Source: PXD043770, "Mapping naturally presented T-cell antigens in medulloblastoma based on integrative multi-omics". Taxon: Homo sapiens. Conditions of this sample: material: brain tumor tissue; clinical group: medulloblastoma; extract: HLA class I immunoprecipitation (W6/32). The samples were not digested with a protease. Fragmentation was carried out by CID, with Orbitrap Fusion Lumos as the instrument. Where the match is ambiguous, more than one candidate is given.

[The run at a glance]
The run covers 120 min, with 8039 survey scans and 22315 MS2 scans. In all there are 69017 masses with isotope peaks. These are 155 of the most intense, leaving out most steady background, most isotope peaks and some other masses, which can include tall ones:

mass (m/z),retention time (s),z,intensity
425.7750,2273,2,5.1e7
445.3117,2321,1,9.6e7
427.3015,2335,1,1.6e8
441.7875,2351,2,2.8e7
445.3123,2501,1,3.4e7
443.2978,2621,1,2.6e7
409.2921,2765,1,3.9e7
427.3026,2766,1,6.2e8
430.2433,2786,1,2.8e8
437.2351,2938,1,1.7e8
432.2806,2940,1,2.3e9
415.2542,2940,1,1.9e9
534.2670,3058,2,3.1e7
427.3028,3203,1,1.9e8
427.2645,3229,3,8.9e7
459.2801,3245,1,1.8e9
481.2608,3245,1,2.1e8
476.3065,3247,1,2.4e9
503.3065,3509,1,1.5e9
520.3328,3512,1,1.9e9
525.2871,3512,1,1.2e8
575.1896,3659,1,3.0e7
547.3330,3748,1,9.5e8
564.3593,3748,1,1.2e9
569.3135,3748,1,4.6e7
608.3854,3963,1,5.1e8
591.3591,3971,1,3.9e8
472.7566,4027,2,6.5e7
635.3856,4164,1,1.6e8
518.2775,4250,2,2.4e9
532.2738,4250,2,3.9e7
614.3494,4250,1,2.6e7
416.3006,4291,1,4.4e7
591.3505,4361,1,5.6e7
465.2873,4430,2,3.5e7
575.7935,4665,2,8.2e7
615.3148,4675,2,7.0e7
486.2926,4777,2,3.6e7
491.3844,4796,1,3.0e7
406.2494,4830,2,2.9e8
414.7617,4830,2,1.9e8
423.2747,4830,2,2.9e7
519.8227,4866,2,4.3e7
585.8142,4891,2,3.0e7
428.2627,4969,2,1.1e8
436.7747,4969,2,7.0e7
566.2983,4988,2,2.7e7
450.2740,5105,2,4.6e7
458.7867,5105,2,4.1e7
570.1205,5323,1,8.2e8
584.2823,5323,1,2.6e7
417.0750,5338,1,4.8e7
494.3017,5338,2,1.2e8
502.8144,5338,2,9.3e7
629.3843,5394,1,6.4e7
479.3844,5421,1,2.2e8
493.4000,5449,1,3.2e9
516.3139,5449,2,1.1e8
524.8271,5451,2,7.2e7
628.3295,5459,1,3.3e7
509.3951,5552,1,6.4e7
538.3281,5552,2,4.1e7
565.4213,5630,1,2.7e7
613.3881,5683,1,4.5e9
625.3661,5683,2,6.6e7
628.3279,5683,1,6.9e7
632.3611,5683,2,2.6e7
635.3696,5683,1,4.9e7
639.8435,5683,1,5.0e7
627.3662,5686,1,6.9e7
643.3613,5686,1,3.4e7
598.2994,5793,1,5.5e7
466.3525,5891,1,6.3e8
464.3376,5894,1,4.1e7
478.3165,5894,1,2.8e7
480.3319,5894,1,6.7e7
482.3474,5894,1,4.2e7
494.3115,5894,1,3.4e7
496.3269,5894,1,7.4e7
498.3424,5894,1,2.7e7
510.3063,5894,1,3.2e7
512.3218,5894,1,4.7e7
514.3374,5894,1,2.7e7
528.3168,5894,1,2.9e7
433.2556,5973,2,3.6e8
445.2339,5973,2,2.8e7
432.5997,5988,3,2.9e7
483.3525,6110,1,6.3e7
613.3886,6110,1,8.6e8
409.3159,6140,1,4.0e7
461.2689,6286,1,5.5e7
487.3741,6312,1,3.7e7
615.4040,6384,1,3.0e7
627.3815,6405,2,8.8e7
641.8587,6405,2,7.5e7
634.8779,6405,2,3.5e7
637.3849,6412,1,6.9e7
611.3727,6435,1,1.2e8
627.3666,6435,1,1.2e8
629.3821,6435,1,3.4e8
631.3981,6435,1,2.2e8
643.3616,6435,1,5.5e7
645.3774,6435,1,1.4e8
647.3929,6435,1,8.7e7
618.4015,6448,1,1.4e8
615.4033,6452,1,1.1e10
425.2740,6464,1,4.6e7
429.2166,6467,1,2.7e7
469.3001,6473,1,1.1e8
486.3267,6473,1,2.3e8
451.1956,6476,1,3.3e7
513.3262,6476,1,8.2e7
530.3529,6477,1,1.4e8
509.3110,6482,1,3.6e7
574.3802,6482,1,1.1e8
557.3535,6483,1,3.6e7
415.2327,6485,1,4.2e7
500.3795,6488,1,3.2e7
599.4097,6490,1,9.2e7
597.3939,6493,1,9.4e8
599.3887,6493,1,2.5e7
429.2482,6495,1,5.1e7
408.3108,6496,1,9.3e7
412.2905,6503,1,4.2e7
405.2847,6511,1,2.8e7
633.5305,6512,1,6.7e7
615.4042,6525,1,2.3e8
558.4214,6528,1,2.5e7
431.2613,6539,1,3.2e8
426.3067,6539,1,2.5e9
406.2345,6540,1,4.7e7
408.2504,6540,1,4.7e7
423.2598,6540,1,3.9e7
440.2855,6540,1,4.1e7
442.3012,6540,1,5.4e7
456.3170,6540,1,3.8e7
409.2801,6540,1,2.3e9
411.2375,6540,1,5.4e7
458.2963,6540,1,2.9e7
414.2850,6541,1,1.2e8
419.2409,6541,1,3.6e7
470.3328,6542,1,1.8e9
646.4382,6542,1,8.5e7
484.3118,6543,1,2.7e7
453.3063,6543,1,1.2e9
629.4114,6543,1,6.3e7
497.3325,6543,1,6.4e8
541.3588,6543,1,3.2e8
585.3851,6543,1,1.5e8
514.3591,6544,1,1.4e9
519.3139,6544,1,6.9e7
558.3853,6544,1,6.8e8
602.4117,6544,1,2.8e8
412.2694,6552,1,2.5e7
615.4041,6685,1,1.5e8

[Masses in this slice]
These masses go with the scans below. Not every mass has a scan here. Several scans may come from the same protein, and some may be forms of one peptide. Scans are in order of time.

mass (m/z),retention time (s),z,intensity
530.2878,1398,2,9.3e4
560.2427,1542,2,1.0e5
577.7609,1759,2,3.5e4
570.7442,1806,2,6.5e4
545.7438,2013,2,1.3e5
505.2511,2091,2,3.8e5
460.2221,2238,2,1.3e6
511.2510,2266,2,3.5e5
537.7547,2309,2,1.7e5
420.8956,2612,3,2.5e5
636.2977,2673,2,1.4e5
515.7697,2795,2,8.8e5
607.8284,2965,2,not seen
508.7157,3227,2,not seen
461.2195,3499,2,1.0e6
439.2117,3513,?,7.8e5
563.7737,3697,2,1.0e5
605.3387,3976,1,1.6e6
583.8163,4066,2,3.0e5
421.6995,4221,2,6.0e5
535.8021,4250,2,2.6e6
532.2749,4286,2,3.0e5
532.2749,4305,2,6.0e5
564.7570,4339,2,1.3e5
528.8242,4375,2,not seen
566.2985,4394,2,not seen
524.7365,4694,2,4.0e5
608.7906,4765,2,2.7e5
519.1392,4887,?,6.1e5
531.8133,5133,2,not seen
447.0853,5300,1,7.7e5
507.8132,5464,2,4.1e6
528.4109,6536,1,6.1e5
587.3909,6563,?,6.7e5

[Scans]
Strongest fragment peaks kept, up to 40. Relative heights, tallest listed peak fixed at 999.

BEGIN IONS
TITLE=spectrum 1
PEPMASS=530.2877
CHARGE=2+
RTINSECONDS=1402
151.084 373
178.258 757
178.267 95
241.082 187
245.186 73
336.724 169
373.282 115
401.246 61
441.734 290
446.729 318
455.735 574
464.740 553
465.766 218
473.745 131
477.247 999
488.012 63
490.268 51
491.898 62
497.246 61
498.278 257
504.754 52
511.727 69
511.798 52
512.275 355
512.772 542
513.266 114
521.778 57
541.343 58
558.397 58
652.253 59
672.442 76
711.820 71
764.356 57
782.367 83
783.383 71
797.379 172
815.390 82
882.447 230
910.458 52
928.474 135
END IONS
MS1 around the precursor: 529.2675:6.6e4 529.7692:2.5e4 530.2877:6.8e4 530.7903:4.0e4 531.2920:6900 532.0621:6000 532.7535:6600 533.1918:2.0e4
Marked peaks: 245.186 [y2] | 373.282 [y3] | 558.397 [y5] | 672.442 [y6] | 336.724 [y6++] | 401.246 [y7++] | 465.766 [y8++] | 815.390 [b7] | 928.474 [b8] | 464.740 [b8++] | 241.082 [b2-H2O] | 797.379 [b7-H2O] | 910.458 [b8-H2O] | 455.735 [b8-H2O++] | 521.778 [prec-NH3++]
Possible sequences:
1) EEENGKKLI, 0.99

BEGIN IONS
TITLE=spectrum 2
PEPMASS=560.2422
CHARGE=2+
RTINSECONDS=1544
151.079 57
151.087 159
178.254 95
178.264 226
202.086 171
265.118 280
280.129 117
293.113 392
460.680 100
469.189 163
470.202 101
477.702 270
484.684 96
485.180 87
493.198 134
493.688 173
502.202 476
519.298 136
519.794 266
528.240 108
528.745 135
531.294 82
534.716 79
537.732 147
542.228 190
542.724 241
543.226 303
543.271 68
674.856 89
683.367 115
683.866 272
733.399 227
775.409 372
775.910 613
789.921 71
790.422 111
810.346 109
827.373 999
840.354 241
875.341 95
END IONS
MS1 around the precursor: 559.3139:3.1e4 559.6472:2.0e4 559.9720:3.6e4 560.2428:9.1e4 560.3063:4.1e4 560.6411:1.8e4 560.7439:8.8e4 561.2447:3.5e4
Marked peaks: 280.129 [y2] | 827.373 [y7] | 293.113 [b2] | 840.354 [b7] | 477.702 [b8++] | 810.346 [y7-NH3] | 470.202 [y8-NH3++] | 469.189 [b8-NH3++] | 265.118 [a2] | 528.240 [prec-CH4SO++] | 528.745 [prec-CH4SO++ isotope]
Possible sequences:
1) YEGKM[Oxidation]SQNF, 0.90

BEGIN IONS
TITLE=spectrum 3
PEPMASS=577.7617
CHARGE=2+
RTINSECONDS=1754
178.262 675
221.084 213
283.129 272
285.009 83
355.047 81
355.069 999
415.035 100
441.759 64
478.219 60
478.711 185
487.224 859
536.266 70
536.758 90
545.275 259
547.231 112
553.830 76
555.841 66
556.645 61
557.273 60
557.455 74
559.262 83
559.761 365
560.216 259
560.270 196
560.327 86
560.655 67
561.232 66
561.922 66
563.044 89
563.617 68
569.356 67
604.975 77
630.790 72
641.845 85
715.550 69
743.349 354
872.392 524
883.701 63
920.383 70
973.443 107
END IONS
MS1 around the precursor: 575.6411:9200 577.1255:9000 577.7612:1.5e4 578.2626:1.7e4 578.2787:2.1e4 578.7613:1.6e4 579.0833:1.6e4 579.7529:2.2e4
Marked peaks: 283.129 [y2] | 547.231 [b4] | 743.349 [b6] | 872.392 [b7] | 973.443 [b8] | 487.224 [b8++] | 478.219 [b8-H2O++] | 478.711 [b8-NH3++]
Possible sequences:
1) M[Oxidation]ENRPVETY, 0.75

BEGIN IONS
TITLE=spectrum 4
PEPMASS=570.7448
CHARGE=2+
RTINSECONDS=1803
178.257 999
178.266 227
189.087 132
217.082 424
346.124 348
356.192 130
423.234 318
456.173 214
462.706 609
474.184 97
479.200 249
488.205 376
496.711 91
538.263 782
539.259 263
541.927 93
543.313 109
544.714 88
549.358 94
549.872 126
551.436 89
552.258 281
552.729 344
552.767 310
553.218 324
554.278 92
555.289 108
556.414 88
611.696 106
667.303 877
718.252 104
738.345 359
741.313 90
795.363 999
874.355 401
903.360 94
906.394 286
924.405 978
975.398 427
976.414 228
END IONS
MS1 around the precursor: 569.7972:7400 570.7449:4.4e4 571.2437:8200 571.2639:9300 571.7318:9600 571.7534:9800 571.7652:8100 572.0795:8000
Marked peaks: 423.234 [y3] | 538.263 [y4] | 667.303 [y5] | 738.345 [y6] | 795.363 [y7] | 924.405 [y8] | 462.706 [y8++] | 217.082 [b2] | 346.124 [b3] | 474.184 [b5] | 718.252 [b7] | 874.355 [b8] | 975.398 [b9] | 488.205 [b9++] | 906.394 [y8-H2O] | 456.173 [b5-H2O] | 479.200 [b9-H2O++] | 189.087 [a2]
Possible sequences:
1) SEEGAEDRTF, 0.99

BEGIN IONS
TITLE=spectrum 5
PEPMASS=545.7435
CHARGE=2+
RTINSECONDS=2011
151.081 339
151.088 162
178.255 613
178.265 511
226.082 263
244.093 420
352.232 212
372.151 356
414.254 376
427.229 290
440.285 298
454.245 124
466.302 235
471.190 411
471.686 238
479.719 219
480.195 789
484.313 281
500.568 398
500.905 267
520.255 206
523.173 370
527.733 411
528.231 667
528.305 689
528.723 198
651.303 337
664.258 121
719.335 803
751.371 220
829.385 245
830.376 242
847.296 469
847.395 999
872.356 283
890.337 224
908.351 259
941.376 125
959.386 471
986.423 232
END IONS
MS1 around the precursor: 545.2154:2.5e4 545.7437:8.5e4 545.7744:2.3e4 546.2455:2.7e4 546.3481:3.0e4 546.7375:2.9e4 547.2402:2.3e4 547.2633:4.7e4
Marked peaks: 427.229 [y4] | 719.335 [y6] | 847.395 [y7] | 244.093 [b2] | 372.151 [b3] | 664.258 [b5] | 872.356 [b7] | 959.386 [b8] | 480.195 [b8++] | 829.385 [y7-H2O] | 830.376 [y7-NH3] | 479.719 [y8-H2O++] | 226.082 [b2-H2O] | 941.376 [b8-H2O] | 471.190 [b8-H2O++] | 471.686 [b8-NH3++]
Possible sequences:
1) NEQYEHASI, 0.99

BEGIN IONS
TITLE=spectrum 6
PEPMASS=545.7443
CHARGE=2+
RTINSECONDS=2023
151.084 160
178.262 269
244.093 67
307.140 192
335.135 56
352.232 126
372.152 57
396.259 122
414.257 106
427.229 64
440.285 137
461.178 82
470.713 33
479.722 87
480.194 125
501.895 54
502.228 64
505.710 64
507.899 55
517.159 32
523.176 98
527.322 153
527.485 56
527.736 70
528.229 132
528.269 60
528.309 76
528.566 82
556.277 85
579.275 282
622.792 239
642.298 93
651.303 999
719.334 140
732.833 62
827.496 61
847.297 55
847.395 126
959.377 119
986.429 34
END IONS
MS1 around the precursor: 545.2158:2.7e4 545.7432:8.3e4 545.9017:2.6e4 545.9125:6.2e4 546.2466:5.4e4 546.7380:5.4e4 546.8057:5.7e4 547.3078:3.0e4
The same precursor as scan 5 and at about the same time. The peaks in common include scan 5's b2, b3, b8, b8++, y4, y6 and y7.
Marked peaks: 427.229 [y4] | 556.277 [y5] | 719.334 [y6] | 847.395 [y7] | 244.093 [b2] | 372.152 [b3] | 959.377 [b8] | 480.194 [b8++] | 479.722 [y8-H2O++]
Possible sequences:
1) NEQYEHASI, 0.99

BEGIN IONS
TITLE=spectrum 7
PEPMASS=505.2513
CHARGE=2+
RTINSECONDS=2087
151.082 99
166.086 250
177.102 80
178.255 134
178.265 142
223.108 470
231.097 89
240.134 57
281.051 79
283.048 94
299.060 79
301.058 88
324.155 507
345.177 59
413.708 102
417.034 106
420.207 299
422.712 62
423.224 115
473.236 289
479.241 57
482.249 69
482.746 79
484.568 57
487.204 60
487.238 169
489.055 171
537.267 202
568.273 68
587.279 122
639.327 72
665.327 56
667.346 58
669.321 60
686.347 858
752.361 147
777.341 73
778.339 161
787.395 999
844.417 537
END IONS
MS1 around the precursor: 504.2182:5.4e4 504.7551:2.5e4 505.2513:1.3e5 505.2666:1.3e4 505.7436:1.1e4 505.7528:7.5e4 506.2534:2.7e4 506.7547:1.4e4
Marked peaks: 166.086 [y1] | 223.108 [y2] | 324.155 [y3] | 423.224 [y4] | 537.267 [y5] | 665.327 [y7] | 752.361 [y8] | 345.177 [b3] | 473.236 [b5] | 587.279 [b6] | 686.347 [b7] | 787.395 [b8] | 844.417 [b9] | 422.712 [b9++] | 240.134 [b2-H2O] | 669.321 [b7-NH3] | 413.708 [b9-H2O++]
Possible sequences:
1) KESGANVTGF, 0.99

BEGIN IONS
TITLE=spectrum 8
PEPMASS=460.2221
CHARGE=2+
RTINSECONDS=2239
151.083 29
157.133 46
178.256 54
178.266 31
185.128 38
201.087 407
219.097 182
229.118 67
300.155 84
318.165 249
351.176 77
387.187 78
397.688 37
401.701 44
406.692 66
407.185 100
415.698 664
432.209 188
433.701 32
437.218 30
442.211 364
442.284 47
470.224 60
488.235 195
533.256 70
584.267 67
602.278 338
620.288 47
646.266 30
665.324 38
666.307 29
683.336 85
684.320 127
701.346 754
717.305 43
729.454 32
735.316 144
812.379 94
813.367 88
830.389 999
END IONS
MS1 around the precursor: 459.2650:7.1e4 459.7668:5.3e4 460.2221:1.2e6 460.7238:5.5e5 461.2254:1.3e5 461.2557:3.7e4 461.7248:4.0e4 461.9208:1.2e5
Marked peaks: 219.097 [y2] | 318.165 [y3] | 432.209 [y4] | 533.256 [y5] | 620.288 [y6] | 735.316 [y7] | 185.128 [b2] | 300.155 [b3] | 387.187 [b4] | 488.235 [b5] | 602.278 [b6] | 701.346 [b7] | 830.389 [b8] | 201.087 [y2-H2O] | 717.305 [y7-H2O] | 470.224 [b5-H2O] | 584.267 [b6-H2O] | 683.336 [b7-H2O] | 684.320 [b7-NH3] | 812.379 [b8-H2O] | 813.367 [b8-NH3] | 157.133 [a2] | 229.118 [int LD]
Possible sequences:
1) ALDSTNVEA, 0.99

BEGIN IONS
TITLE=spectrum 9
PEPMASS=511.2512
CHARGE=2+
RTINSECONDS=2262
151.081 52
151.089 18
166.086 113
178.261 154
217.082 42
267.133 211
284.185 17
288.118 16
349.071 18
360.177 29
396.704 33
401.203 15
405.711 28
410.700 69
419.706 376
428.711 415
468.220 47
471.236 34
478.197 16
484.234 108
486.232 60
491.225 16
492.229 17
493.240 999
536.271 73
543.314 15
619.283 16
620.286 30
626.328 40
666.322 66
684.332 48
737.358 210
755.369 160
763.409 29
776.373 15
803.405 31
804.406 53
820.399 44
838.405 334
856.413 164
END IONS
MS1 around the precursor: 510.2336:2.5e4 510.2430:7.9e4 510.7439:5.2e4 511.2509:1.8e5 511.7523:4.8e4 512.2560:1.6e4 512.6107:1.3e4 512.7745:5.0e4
Marked peaks: 166.086 [y1] | 267.133 [y2] | 536.271 [y5] | 763.409 [y7] | 486.232 [b4] | 684.332 [b6] | 755.369 [b7] | 856.413 [b8] | 428.711 [b8++] | 468.220 [b4-H2O] | 666.322 [b6-H2O] | 737.358 [b7-H2O] | 838.405 [b8-H2O] | 419.706 [b8-H2O++]
Possible sequences:
1) EERAPTATF, 0.99
Looks chimeric with: SEAIQTSHF, 2+, precursor 510.24. Ions: 217.082 [b2] | 288.118 [b3] | 401.203 [b4] | 491.225 [y4] | 619.283 [y5] | 803.405 [y7]

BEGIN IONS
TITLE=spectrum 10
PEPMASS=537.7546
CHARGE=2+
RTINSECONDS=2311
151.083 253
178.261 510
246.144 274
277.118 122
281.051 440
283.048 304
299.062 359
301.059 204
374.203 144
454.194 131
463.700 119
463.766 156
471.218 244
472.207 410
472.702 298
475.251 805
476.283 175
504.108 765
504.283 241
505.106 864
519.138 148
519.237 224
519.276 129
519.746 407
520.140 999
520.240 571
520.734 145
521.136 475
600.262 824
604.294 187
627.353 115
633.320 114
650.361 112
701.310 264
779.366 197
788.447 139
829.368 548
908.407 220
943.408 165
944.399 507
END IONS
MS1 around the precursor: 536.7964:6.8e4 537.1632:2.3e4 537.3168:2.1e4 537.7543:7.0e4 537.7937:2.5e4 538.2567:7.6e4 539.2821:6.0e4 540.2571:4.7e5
Marked peaks: 246.144 [y2] | 374.203 [y3] | 475.251 [y4] | 604.294 [y5] | 471.218 [b4] | 600.262 [b5] | 701.310 [b6] | 829.368 [b7] | 943.408 [b8] | 454.194 [b4-NH3] | 472.207 [int ENVE]
Possible sequences:
1) QENVETQNL, 0.99

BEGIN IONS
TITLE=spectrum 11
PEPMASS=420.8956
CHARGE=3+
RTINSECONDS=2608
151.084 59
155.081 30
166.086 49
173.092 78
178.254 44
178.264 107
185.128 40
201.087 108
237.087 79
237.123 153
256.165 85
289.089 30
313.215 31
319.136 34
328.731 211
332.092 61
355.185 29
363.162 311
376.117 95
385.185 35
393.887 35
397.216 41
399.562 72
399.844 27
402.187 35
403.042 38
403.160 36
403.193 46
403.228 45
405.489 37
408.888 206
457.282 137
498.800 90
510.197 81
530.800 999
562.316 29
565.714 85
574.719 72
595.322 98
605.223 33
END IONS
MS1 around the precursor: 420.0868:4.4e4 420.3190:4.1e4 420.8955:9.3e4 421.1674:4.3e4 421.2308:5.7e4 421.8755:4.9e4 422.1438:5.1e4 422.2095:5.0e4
Marked peaks: 328.731 [y5++] | 457.282 [y7++] | 530.800 [y8++] | 595.322 [y9++] | 397.216 [y9+++] | 201.087 [b2] | 605.223 [b5] | 498.800 [y8-CH4SO++] | 173.092 [a2] | 399.562 [prec-CH4SO+++]
Possible sequences:
1) AEM[Oxidation]QELRVRL, 0.90

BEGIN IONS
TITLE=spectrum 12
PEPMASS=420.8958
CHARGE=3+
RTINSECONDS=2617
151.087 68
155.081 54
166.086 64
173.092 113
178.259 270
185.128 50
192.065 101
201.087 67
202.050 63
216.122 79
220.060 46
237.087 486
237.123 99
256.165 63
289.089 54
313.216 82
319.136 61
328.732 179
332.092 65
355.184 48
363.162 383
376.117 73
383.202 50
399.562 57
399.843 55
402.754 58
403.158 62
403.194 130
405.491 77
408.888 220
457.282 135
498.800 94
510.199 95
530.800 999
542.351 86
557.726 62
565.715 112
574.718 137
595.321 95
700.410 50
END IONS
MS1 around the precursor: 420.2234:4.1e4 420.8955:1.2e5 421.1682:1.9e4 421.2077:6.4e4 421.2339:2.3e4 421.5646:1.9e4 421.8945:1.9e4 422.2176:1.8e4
Same precursor as scan 11 and at about the same time. Recurring here: scan 11's b2, y5++, y7++, y8++ and y9++.
Marked peaks: 328.732 [y5++] | 457.282 [y7++] | 530.800 [y8++] | 595.321 [y9++] | 201.087 [b2] | 498.800 [y8-CH4SO++] | 173.092 [a2] | 399.562 [prec-CH4SO+++]
Possible sequences:
1) AEM[Oxidation]QELRVRL, 0.90

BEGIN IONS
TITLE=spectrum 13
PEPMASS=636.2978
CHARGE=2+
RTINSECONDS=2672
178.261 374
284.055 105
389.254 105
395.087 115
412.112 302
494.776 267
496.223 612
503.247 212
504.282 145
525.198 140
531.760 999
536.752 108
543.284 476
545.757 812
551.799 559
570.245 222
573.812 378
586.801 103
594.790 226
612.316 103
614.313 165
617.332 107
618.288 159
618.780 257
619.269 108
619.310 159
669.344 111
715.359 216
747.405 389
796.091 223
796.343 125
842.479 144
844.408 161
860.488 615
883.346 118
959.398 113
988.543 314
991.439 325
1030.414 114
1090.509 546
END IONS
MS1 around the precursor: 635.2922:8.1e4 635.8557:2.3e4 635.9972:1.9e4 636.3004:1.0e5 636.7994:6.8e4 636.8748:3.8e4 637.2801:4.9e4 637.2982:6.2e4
Marked peaks: 614.313 [b5] | 715.359 [b6] | 844.408 [b7] | 991.439 [b8] | 496.223 [b8++] | 1090.509 [b9] | 545.757 [b9++] | 536.752 [b9-H2O++]
Possible sequences:
1) DEQKITEM[Oxidation]VY, 0.99

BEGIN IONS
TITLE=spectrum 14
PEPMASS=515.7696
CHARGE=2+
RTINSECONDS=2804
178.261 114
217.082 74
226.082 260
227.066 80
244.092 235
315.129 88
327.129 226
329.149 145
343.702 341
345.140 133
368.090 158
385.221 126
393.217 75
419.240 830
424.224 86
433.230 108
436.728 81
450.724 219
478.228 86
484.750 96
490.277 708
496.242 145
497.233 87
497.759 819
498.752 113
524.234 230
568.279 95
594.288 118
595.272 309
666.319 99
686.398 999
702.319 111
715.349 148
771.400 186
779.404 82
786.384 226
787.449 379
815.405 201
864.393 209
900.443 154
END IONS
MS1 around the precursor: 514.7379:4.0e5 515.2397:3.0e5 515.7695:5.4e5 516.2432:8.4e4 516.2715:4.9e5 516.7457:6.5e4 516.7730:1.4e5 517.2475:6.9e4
Marked peaks: 419.240 [y3] | 490.277 [y4] | 686.398 [y6] | 343.702 [y6++] | 787.449 [y7] | 244.092 [b2] | 345.140 [b3] | 433.230 [b8++] | 385.221 [y7-H2O++] | 226.082 [b2-H2O] | 227.066 [b2-NH3] | 327.129 [b3-H2O] | 524.234 [b5-NH3] | 594.288 [b6-H2O] | 595.272 [b6-NH3] | 424.224 [b8-H2O++] | 217.082 [int DT]
Possible sequences:
1) QDTPVAPRF, 0.99

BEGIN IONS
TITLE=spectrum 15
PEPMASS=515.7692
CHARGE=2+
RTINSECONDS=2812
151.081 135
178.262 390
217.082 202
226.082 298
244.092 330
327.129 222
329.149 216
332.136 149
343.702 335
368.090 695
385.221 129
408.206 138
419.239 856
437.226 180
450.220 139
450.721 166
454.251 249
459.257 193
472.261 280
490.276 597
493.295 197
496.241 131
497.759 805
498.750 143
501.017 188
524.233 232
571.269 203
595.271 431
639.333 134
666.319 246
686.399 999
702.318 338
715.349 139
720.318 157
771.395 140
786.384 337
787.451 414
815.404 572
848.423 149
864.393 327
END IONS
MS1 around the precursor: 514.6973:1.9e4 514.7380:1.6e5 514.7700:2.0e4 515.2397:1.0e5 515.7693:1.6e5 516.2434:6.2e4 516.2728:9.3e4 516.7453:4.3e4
The same precursor as scan 14 and at about the same time. The peaks in common include scan 14's b2, y3, y4, y6, y6++ and y7.
Marked peaks: 419.239 [y3] | 490.276 [y4] | 686.399 [y6] | 343.702 [y6++] | 787.451 [y7] | 244.092 [b2] | 385.221 [y7-H2O++] | 226.082 [b2-H2O] | 327.129 [b3-H2O] | 524.233 [b5-NH3] | 595.271 [b6-NH3] | 848.423 [b8-NH3] | 217.082 [int DT]
Possible sequences:
1) QDTPVAPRF, 0.99

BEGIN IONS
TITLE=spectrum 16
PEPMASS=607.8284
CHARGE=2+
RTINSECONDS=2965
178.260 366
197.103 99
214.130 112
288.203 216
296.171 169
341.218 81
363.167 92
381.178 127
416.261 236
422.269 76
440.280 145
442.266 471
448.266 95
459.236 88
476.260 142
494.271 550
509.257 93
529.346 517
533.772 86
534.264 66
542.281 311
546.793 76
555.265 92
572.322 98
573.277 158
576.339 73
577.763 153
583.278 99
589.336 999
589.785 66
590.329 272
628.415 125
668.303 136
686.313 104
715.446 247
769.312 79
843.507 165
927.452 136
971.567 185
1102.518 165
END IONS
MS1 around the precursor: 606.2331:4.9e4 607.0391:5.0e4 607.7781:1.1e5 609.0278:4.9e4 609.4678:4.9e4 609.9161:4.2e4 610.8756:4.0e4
Marked peaks: 288.203 [y2] | 416.261 [y3] | 529.346 [y4] | 628.415 [y5] | 715.446 [y6] | 843.507 [y7] | 971.567 [y8] | 686.313 [b6] | 927.452 [b8] | 542.281 [b9++] | 668.303 [b6-H2O] | 533.772 [b9-NH3++] | 341.218 [int VLQ]
Possible sequences:
1) NEQQSVLQRI, 0.99

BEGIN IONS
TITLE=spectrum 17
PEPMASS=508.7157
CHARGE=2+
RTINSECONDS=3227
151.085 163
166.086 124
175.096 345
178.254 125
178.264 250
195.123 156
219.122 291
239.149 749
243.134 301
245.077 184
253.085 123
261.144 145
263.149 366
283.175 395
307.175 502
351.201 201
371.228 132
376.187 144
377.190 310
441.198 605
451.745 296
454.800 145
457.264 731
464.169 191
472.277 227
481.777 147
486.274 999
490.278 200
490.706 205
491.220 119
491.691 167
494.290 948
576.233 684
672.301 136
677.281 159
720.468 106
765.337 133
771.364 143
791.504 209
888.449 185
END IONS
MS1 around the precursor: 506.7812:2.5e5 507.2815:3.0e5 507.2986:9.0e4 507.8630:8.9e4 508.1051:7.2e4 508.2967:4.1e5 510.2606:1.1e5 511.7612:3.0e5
Marked peaks: 166.086 [y1] | 441.198 [y4] | 576.233 [b5] | 677.281 [b6]
Possible sequences:
1) EEM[Oxidation]GLTSSF, 0.90

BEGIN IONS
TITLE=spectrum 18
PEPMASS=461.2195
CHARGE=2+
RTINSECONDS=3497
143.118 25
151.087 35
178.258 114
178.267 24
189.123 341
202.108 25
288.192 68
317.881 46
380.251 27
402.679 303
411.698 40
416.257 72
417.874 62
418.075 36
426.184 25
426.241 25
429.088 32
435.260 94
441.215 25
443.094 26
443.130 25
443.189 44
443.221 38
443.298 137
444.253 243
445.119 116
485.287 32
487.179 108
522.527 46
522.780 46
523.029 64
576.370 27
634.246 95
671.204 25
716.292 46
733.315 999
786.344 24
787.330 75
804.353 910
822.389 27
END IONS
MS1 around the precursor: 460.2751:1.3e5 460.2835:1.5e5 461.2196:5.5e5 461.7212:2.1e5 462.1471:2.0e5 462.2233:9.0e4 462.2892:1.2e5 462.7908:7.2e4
Marked peaks: 189.123 [y2] | 288.192 [y3] | 435.260 [y4] | 487.179 [b4] | 634.246 [b5] | 733.315 [b6] | 804.353 [b7] | 716.292 [b6-NH3] | 786.344 [b7-H2O] | 787.330 [b7-NH3]
Possible sequences:
1) DENQFVAV, 0.99

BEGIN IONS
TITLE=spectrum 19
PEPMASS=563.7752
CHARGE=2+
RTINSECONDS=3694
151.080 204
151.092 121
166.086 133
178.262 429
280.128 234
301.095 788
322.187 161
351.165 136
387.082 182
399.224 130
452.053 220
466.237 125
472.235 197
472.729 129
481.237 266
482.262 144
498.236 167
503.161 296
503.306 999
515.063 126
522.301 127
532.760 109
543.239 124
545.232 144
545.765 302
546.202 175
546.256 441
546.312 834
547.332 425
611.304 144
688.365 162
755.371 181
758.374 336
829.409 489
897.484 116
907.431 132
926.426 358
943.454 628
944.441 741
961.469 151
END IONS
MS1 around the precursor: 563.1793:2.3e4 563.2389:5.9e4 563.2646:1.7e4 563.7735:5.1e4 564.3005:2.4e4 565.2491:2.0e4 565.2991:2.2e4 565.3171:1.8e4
Marked peaks: 166.086 [y1] | 280.128 [y2] | 351.165 [y3] | 498.236 [y4] | 755.371 [y6] | 961.469 [b8] | 481.237 [b8++] | 482.262 [b4-H2O] | 611.304 [b5-H2O] | 758.374 [b6-H2O] | 829.409 [b7-H2O] | 943.454 [b8-H2O] | 944.441 [b8-NH3]
Possible sequences:
1) EELKEFANF, 0.99

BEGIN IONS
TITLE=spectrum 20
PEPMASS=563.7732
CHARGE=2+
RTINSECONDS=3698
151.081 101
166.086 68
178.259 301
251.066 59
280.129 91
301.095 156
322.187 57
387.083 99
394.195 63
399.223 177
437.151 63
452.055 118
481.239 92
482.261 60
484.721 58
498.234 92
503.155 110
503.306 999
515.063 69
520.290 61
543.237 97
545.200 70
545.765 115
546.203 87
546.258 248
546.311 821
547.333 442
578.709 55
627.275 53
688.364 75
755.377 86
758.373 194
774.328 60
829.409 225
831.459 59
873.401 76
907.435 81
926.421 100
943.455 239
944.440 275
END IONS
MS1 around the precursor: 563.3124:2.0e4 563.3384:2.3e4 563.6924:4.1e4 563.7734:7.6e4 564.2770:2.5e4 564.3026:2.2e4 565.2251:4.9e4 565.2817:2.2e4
The same precursor as scan 19 and at about the same time. Shared peaks include scan 19's b8++, y1, y2, y4 and y6.
Marked peaks: 166.086 [y1] | 280.129 [y2] | 498.234 [y4] | 627.275 [y5] | 755.377 [y6] | 481.239 [b8++] | 482.261 [b4-H2O] | 758.373 [b6-H2O] | 829.409 [b7-H2O] | 943.455 [b8-H2O] | 944.440 [b8-NH3]
Possible sequences:
1) EELKEFANF, 0.99

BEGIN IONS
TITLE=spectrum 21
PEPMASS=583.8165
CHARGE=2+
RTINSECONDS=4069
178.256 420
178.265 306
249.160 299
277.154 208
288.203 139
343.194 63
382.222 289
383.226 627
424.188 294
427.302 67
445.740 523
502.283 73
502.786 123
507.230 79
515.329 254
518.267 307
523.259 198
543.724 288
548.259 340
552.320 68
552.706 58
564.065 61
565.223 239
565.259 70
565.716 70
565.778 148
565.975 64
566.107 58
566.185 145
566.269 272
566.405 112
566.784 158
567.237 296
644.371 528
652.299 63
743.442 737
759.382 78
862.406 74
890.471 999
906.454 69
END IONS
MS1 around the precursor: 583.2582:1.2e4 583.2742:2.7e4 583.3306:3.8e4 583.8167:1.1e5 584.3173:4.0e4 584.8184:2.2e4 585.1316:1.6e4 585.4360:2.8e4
Marked peaks: 288.203 [y2] | 515.329 [y4] | 644.371 [y5] | 743.442 [y6] | 890.471 [y7] | 445.740 [y7++] | 502.283 [y8++] | 277.154 [b2] | 424.188 [b3] | 523.259 [b4] | 652.299 [b5] | 518.267 [b8++] | 862.406 [b7-NH3] | 249.160 [a2]
Possible sequences:
1) YLM[Oxidation]VENIRL, 0.99

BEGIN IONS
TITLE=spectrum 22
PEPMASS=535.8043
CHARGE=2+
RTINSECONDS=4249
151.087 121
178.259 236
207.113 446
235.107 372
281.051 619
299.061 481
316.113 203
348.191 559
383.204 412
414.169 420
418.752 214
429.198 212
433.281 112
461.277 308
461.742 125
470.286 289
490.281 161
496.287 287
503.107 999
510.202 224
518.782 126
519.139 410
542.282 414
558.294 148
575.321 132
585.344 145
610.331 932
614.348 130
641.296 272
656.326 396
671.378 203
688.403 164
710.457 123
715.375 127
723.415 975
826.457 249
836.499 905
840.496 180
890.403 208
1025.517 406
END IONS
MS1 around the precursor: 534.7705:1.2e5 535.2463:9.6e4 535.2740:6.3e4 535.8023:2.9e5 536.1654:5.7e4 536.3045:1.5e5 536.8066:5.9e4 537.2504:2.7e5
Marked peaks: 383.204 [y3] | 496.287 [y4] | 610.331 [y5] | 723.415 [y6] | 836.499 [y7] | 418.752 [y7++] | 235.107 [b2] | 348.191 [b3] | 461.277 [b4] | 575.321 [b5] | 688.403 [b6] | 558.294 [b5-NH3] | 671.378 [b6-NH3] | 461.742 [b8-NH3++] | 207.113 [a2] | 433.281 [a4]
Possible sequences:
1) AYLLNLNHL, 0.99

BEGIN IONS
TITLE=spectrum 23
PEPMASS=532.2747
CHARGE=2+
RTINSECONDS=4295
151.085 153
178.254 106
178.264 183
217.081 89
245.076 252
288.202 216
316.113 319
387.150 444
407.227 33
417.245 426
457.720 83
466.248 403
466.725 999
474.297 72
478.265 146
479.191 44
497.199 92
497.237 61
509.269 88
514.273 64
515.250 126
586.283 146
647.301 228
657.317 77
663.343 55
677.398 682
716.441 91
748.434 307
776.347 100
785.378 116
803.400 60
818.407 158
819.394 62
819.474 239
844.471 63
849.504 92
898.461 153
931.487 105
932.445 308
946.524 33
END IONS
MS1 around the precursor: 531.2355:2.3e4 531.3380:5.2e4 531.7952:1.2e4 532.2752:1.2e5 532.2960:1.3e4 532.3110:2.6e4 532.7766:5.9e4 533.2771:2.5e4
Marked peaks: 407.227 [y3] | 478.265 [y4] | 663.343 [y6] | 217.081 [b2] | 515.250 [b5] | 586.283 [b6] | 657.317 [b7] | 785.378 [b8] | 898.461 [b9] | 497.237 [b5-H2O]
Possible sequences:
1) SEALNAAQIF, 0.90
Looks chimeric with: DEAAFLERL, 2+, precursor 532.27. Ions: 245.076 [b2] | 288.202 [y2] | 316.113 [b3] | 387.150 [b4] | 417.245 [y3] | 647.301 [b6] | 677.398 [y5] | 748.434 [y6] | 776.347 [b7] | 819.474 [y7] | 932.445 [b8]

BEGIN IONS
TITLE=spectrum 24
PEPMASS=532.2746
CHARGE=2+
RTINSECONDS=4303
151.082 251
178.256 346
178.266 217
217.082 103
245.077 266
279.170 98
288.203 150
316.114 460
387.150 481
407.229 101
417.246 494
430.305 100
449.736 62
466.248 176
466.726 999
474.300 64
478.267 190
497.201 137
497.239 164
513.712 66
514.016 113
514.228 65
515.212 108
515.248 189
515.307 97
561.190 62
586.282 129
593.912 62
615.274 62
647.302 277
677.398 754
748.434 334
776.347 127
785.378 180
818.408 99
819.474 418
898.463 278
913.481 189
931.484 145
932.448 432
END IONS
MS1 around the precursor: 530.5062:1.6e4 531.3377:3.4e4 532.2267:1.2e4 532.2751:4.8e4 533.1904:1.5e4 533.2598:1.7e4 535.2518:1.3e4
Same precursor as scan 23 and at about the same time. Recurring here: that scan's b2, b5, b6, b8, b9, y3 and y4.
Marked peaks: 279.170 [y2] | 407.229 [y3] | 478.267 [y4] | 217.082 [b2] | 515.248 [b5] | 586.282 [b6] | 785.378 [b8] | 898.463 [b9] | 497.239 [b5-H2O]
Possible sequences:
1) SEALNAAQIF, 0.99
Looks chimeric with: DEAAFLERL, 2+, precursor 532.27. Ions: 245.077 [b2] | 288.203 [y2] | 316.114 [b3] | 387.150 [b4] | 417.246 [y3] | 647.302 [b6] | 677.398 [y5] | 748.434 [y6] | 776.347 [b7] | 819.474 [y7] | 932.448 [b8]

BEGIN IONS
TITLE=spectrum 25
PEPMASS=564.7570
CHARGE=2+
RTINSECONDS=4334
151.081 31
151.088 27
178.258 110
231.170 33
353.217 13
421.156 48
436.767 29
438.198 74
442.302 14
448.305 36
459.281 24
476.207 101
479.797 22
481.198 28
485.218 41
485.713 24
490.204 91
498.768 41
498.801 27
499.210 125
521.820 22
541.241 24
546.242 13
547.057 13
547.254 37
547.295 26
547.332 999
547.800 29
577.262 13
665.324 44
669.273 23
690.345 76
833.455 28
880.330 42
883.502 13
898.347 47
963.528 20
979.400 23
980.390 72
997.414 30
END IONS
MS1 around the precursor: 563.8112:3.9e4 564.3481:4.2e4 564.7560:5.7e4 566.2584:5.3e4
Marked peaks: no ion series assigned
Possible sequences: none found

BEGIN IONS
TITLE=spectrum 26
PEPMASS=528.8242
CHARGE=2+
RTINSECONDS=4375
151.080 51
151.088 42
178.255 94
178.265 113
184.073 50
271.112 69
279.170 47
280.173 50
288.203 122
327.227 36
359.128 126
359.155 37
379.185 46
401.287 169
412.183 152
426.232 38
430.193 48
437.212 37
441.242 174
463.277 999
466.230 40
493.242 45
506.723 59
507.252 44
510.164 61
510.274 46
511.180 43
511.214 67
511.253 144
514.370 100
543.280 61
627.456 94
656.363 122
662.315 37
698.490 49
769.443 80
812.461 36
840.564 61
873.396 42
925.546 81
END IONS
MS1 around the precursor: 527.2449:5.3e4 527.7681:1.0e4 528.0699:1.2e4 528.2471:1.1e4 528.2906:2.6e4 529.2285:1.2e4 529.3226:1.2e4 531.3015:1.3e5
Marked peaks: 288.203 [y2] | 401.287 [y3] | 514.370 [y4] | 627.456 [y5] | 698.490 [y6] | 840.564 [y8] | 359.155 [b4] | 430.193 [b5] | 543.280 [b6] | 656.363 [b7] | 769.443 [b8] | 925.546 [b9] | 463.277 [b9++] | 412.183 [b5-H2O]
Possible sequences:
1) SEAAALLIRL, 0.99

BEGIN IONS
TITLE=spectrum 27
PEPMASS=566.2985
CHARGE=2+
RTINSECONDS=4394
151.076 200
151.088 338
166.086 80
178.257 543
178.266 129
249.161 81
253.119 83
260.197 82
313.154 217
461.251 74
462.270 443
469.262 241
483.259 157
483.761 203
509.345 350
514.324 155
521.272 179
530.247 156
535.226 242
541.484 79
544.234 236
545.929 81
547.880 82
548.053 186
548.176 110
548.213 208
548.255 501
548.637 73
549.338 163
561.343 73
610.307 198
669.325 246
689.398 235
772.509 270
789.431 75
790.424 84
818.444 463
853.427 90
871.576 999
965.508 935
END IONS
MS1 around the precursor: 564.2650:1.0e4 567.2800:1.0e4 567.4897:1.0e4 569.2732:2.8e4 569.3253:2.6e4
Marked peaks: no ion series assigned
Possible sequences: no confident match
Some peaks fit a peptide that may have been co-isolated: KYGIVQEFF, 2+, precursor 565.80. Ions: 166.086 [y1] | 313.154 [y2] | 462.270 [b4] | 561.343 [b5] | 669.325 [y5] | 689.398 [b6] | 818.444 [b7] | 965.508 [b8]

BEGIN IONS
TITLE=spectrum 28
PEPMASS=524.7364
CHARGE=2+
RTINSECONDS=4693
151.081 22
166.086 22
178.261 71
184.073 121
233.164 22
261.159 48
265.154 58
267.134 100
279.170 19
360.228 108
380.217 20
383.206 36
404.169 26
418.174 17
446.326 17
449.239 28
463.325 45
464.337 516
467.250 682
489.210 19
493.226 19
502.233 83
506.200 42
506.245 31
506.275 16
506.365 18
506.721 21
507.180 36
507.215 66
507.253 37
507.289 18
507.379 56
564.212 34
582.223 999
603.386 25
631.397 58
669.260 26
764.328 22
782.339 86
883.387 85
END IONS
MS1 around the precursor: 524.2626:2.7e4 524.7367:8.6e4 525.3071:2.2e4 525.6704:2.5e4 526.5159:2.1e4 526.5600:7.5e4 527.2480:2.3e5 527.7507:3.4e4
Marked peaks: 166.086 [y1] | 267.134 [y2] | 380.217 [y3] | 467.250 [y4] | 582.223 [b5] | 669.260 [b6] | 782.339 [b7] | 883.387 [b8] | 449.239 [y4-H2O] | 564.212 [b5-H2O] | 764.328 [b7-H2O]
Possible sequences:
1) TEM[Oxidation]GFSITF, 0.99

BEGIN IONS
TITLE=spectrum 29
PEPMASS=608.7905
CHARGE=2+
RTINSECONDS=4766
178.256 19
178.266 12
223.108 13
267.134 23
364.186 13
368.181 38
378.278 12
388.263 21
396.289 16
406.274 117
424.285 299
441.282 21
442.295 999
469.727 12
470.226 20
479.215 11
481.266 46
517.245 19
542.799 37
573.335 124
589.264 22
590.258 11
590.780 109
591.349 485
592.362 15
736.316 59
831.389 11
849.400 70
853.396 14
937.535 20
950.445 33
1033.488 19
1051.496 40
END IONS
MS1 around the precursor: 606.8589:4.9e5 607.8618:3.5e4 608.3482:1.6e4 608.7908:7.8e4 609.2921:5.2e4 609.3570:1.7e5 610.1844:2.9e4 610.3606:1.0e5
Marked peaks: 267.134 [y2] | 368.181 [y3] | 481.266 [y4] | 853.396 [y7] | 364.186 [b3] | 479.215 [b4] | 736.316 [b6] | 849.400 [b7] | 950.445 [b8] | 1051.496 [b9] | 589.264 [b5-H2O] | 831.389 [b7-H2O] | 1033.488 [b9-H2O] | 223.108 [a2]
Possible sequences:
1) SYLDQELTTF, 0.90

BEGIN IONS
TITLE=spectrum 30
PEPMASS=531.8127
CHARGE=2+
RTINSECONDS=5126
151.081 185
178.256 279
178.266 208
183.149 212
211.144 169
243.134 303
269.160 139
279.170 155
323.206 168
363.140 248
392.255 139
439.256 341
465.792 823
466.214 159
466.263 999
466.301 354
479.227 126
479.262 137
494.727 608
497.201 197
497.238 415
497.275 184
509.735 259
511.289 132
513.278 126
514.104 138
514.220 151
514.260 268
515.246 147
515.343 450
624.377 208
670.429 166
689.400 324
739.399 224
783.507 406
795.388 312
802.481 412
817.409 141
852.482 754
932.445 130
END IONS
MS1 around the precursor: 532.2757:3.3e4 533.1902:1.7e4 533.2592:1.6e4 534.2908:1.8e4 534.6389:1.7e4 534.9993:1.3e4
Marked peaks: 511.289 [y4] | 624.377 [y5] | 739.399 [y6] | 852.482 [y7] | 211.144 [b2] | 439.256 [b4] | 689.400 [b6] | 802.481 [b7] | 466.263 [b8++] | 243.134 [y2-H2O] | 183.149 [a2] | 479.262 [int LDLH]
Possible sequences:
1) PLLDLHIEL, 0.99

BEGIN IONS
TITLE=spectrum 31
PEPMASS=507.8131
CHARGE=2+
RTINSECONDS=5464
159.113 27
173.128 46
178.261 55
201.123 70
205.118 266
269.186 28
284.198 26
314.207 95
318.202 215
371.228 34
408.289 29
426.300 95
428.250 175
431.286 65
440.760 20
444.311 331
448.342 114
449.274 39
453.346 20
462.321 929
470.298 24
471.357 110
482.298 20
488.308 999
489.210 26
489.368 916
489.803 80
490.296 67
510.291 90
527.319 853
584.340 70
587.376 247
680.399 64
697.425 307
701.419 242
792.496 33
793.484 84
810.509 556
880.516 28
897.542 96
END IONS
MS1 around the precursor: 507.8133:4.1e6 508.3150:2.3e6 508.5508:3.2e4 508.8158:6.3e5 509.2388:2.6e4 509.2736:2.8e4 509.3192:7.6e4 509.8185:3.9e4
Marked peaks: 205.118 [y2] | 318.202 [y3] | 431.286 [y4] | 488.308 [y5] | 587.376 [y6] | 701.419 [y7] | 201.123 [b2] | 314.207 [b3] | 428.250 [b4] | 527.319 [b5] | 584.340 [b6] | 697.425 [b7] | 810.509 [b8] | 897.542 [b9] | 470.298 [y5-H2O] | 510.291 [b5-NH3] | 680.399 [b7-NH3] | 792.496 [b8-H2O] | 793.484 [b8-NH3] | 880.516 [b9-NH3] | 173.128 [a2] | 284.198 [int GLI] | 371.228 [int GLIS]
Possible sequences:
1) SLINVGLISV, 0.99

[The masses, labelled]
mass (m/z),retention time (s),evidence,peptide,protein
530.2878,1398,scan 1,EEENGKKLI,PDXDC1 (or a close relative)
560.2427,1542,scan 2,YEGKM[Oxidation]SQNF,MACF1
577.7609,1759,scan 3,M[Oxidation]ENRPVETY (uncertain),"PPP2R2A, if the peptide is right"
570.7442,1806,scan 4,SEEGAEDRTF,SMC1A
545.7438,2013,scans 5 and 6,NEQYEHASI,CAPRIN1
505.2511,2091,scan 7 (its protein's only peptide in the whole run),KESGANVTGF,GRIA1 (rests on one peptide)
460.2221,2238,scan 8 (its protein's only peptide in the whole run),ALDSTNVEA,RAB11A (rests on one peptide)
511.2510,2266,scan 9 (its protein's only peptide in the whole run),EERAPTATF,WDFY2 (rests on one peptide)
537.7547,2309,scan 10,QENVETQNL,SSX2IP
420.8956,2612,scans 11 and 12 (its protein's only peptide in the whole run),AEM[Oxidation]QELRVRL,CCAR2 (rests on one peptide)
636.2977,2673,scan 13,DEQKITEM[Oxidation]VY,LRBA
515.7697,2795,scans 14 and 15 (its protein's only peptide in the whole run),QDTPVAPRF,YIF1B (rests on one peptide)
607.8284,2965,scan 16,NEQQSVLQRI,SMC1A
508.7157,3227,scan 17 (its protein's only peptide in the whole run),EEM[Oxidation]GLTSSF,MTF1 (rests on one peptide)
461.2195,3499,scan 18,DENQFVAV,CRMP1 (or a close relative)
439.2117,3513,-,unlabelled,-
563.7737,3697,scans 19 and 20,EELKEFANF,MACF1
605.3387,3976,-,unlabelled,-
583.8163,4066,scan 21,YLM[Oxidation]VENIRL,STRIP2
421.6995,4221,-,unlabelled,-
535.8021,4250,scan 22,AYLLNLNHL,TRAM1
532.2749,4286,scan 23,SEALNAAQIF,LRBA
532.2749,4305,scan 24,SEALNAAQIF,LRBA
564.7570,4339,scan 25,unlabelled,-
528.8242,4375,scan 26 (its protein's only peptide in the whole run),SEAAALLIRL,TRAPPC8 (rests on one peptide)
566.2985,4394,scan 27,unlabelled,-
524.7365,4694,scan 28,TEM[Oxidation]GFSITF,MACF1
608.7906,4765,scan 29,SYLDQELTTF,SSX2IP
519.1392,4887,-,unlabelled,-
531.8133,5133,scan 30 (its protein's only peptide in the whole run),PLLDLHIEL,CFLAR (rests on one peptide)
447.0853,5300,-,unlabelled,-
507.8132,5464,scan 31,SLINVGLISV,ANP32B
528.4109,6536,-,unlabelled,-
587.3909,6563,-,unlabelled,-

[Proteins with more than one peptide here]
- Scans 2, 19, 20 and 28: 3 peptides of Microtubule-actin cross-linking factor 1, isoforms 1/2/3/4/5 (MACF1, Q9UPN3). These scans cover residues 642-650, 3036-3044 and 7018-7026 of its 7388 residues.
- Scans 4 and 16: 2 peptides of Structural maintenance of chromosomes protein 1A (SMC1A, Q14683). These scans cover residues 85-94 and 1011-1020 of its 1233 residues.
- Scans 10 and 29: 2 peptides of Afadin- and alpha-actinin-binding protein (SSX2IP, Q9Y2D8). These scans cover residues 67-76 and 117-125 of its 614 residues.
- Scans 13, 23 and 24: 2 peptides of Lipopolysaccharide-responsive and beige-like anchor protein (LRBA, P50851). These scans cover residues 368-377 and 882-891 of its 2863 residues.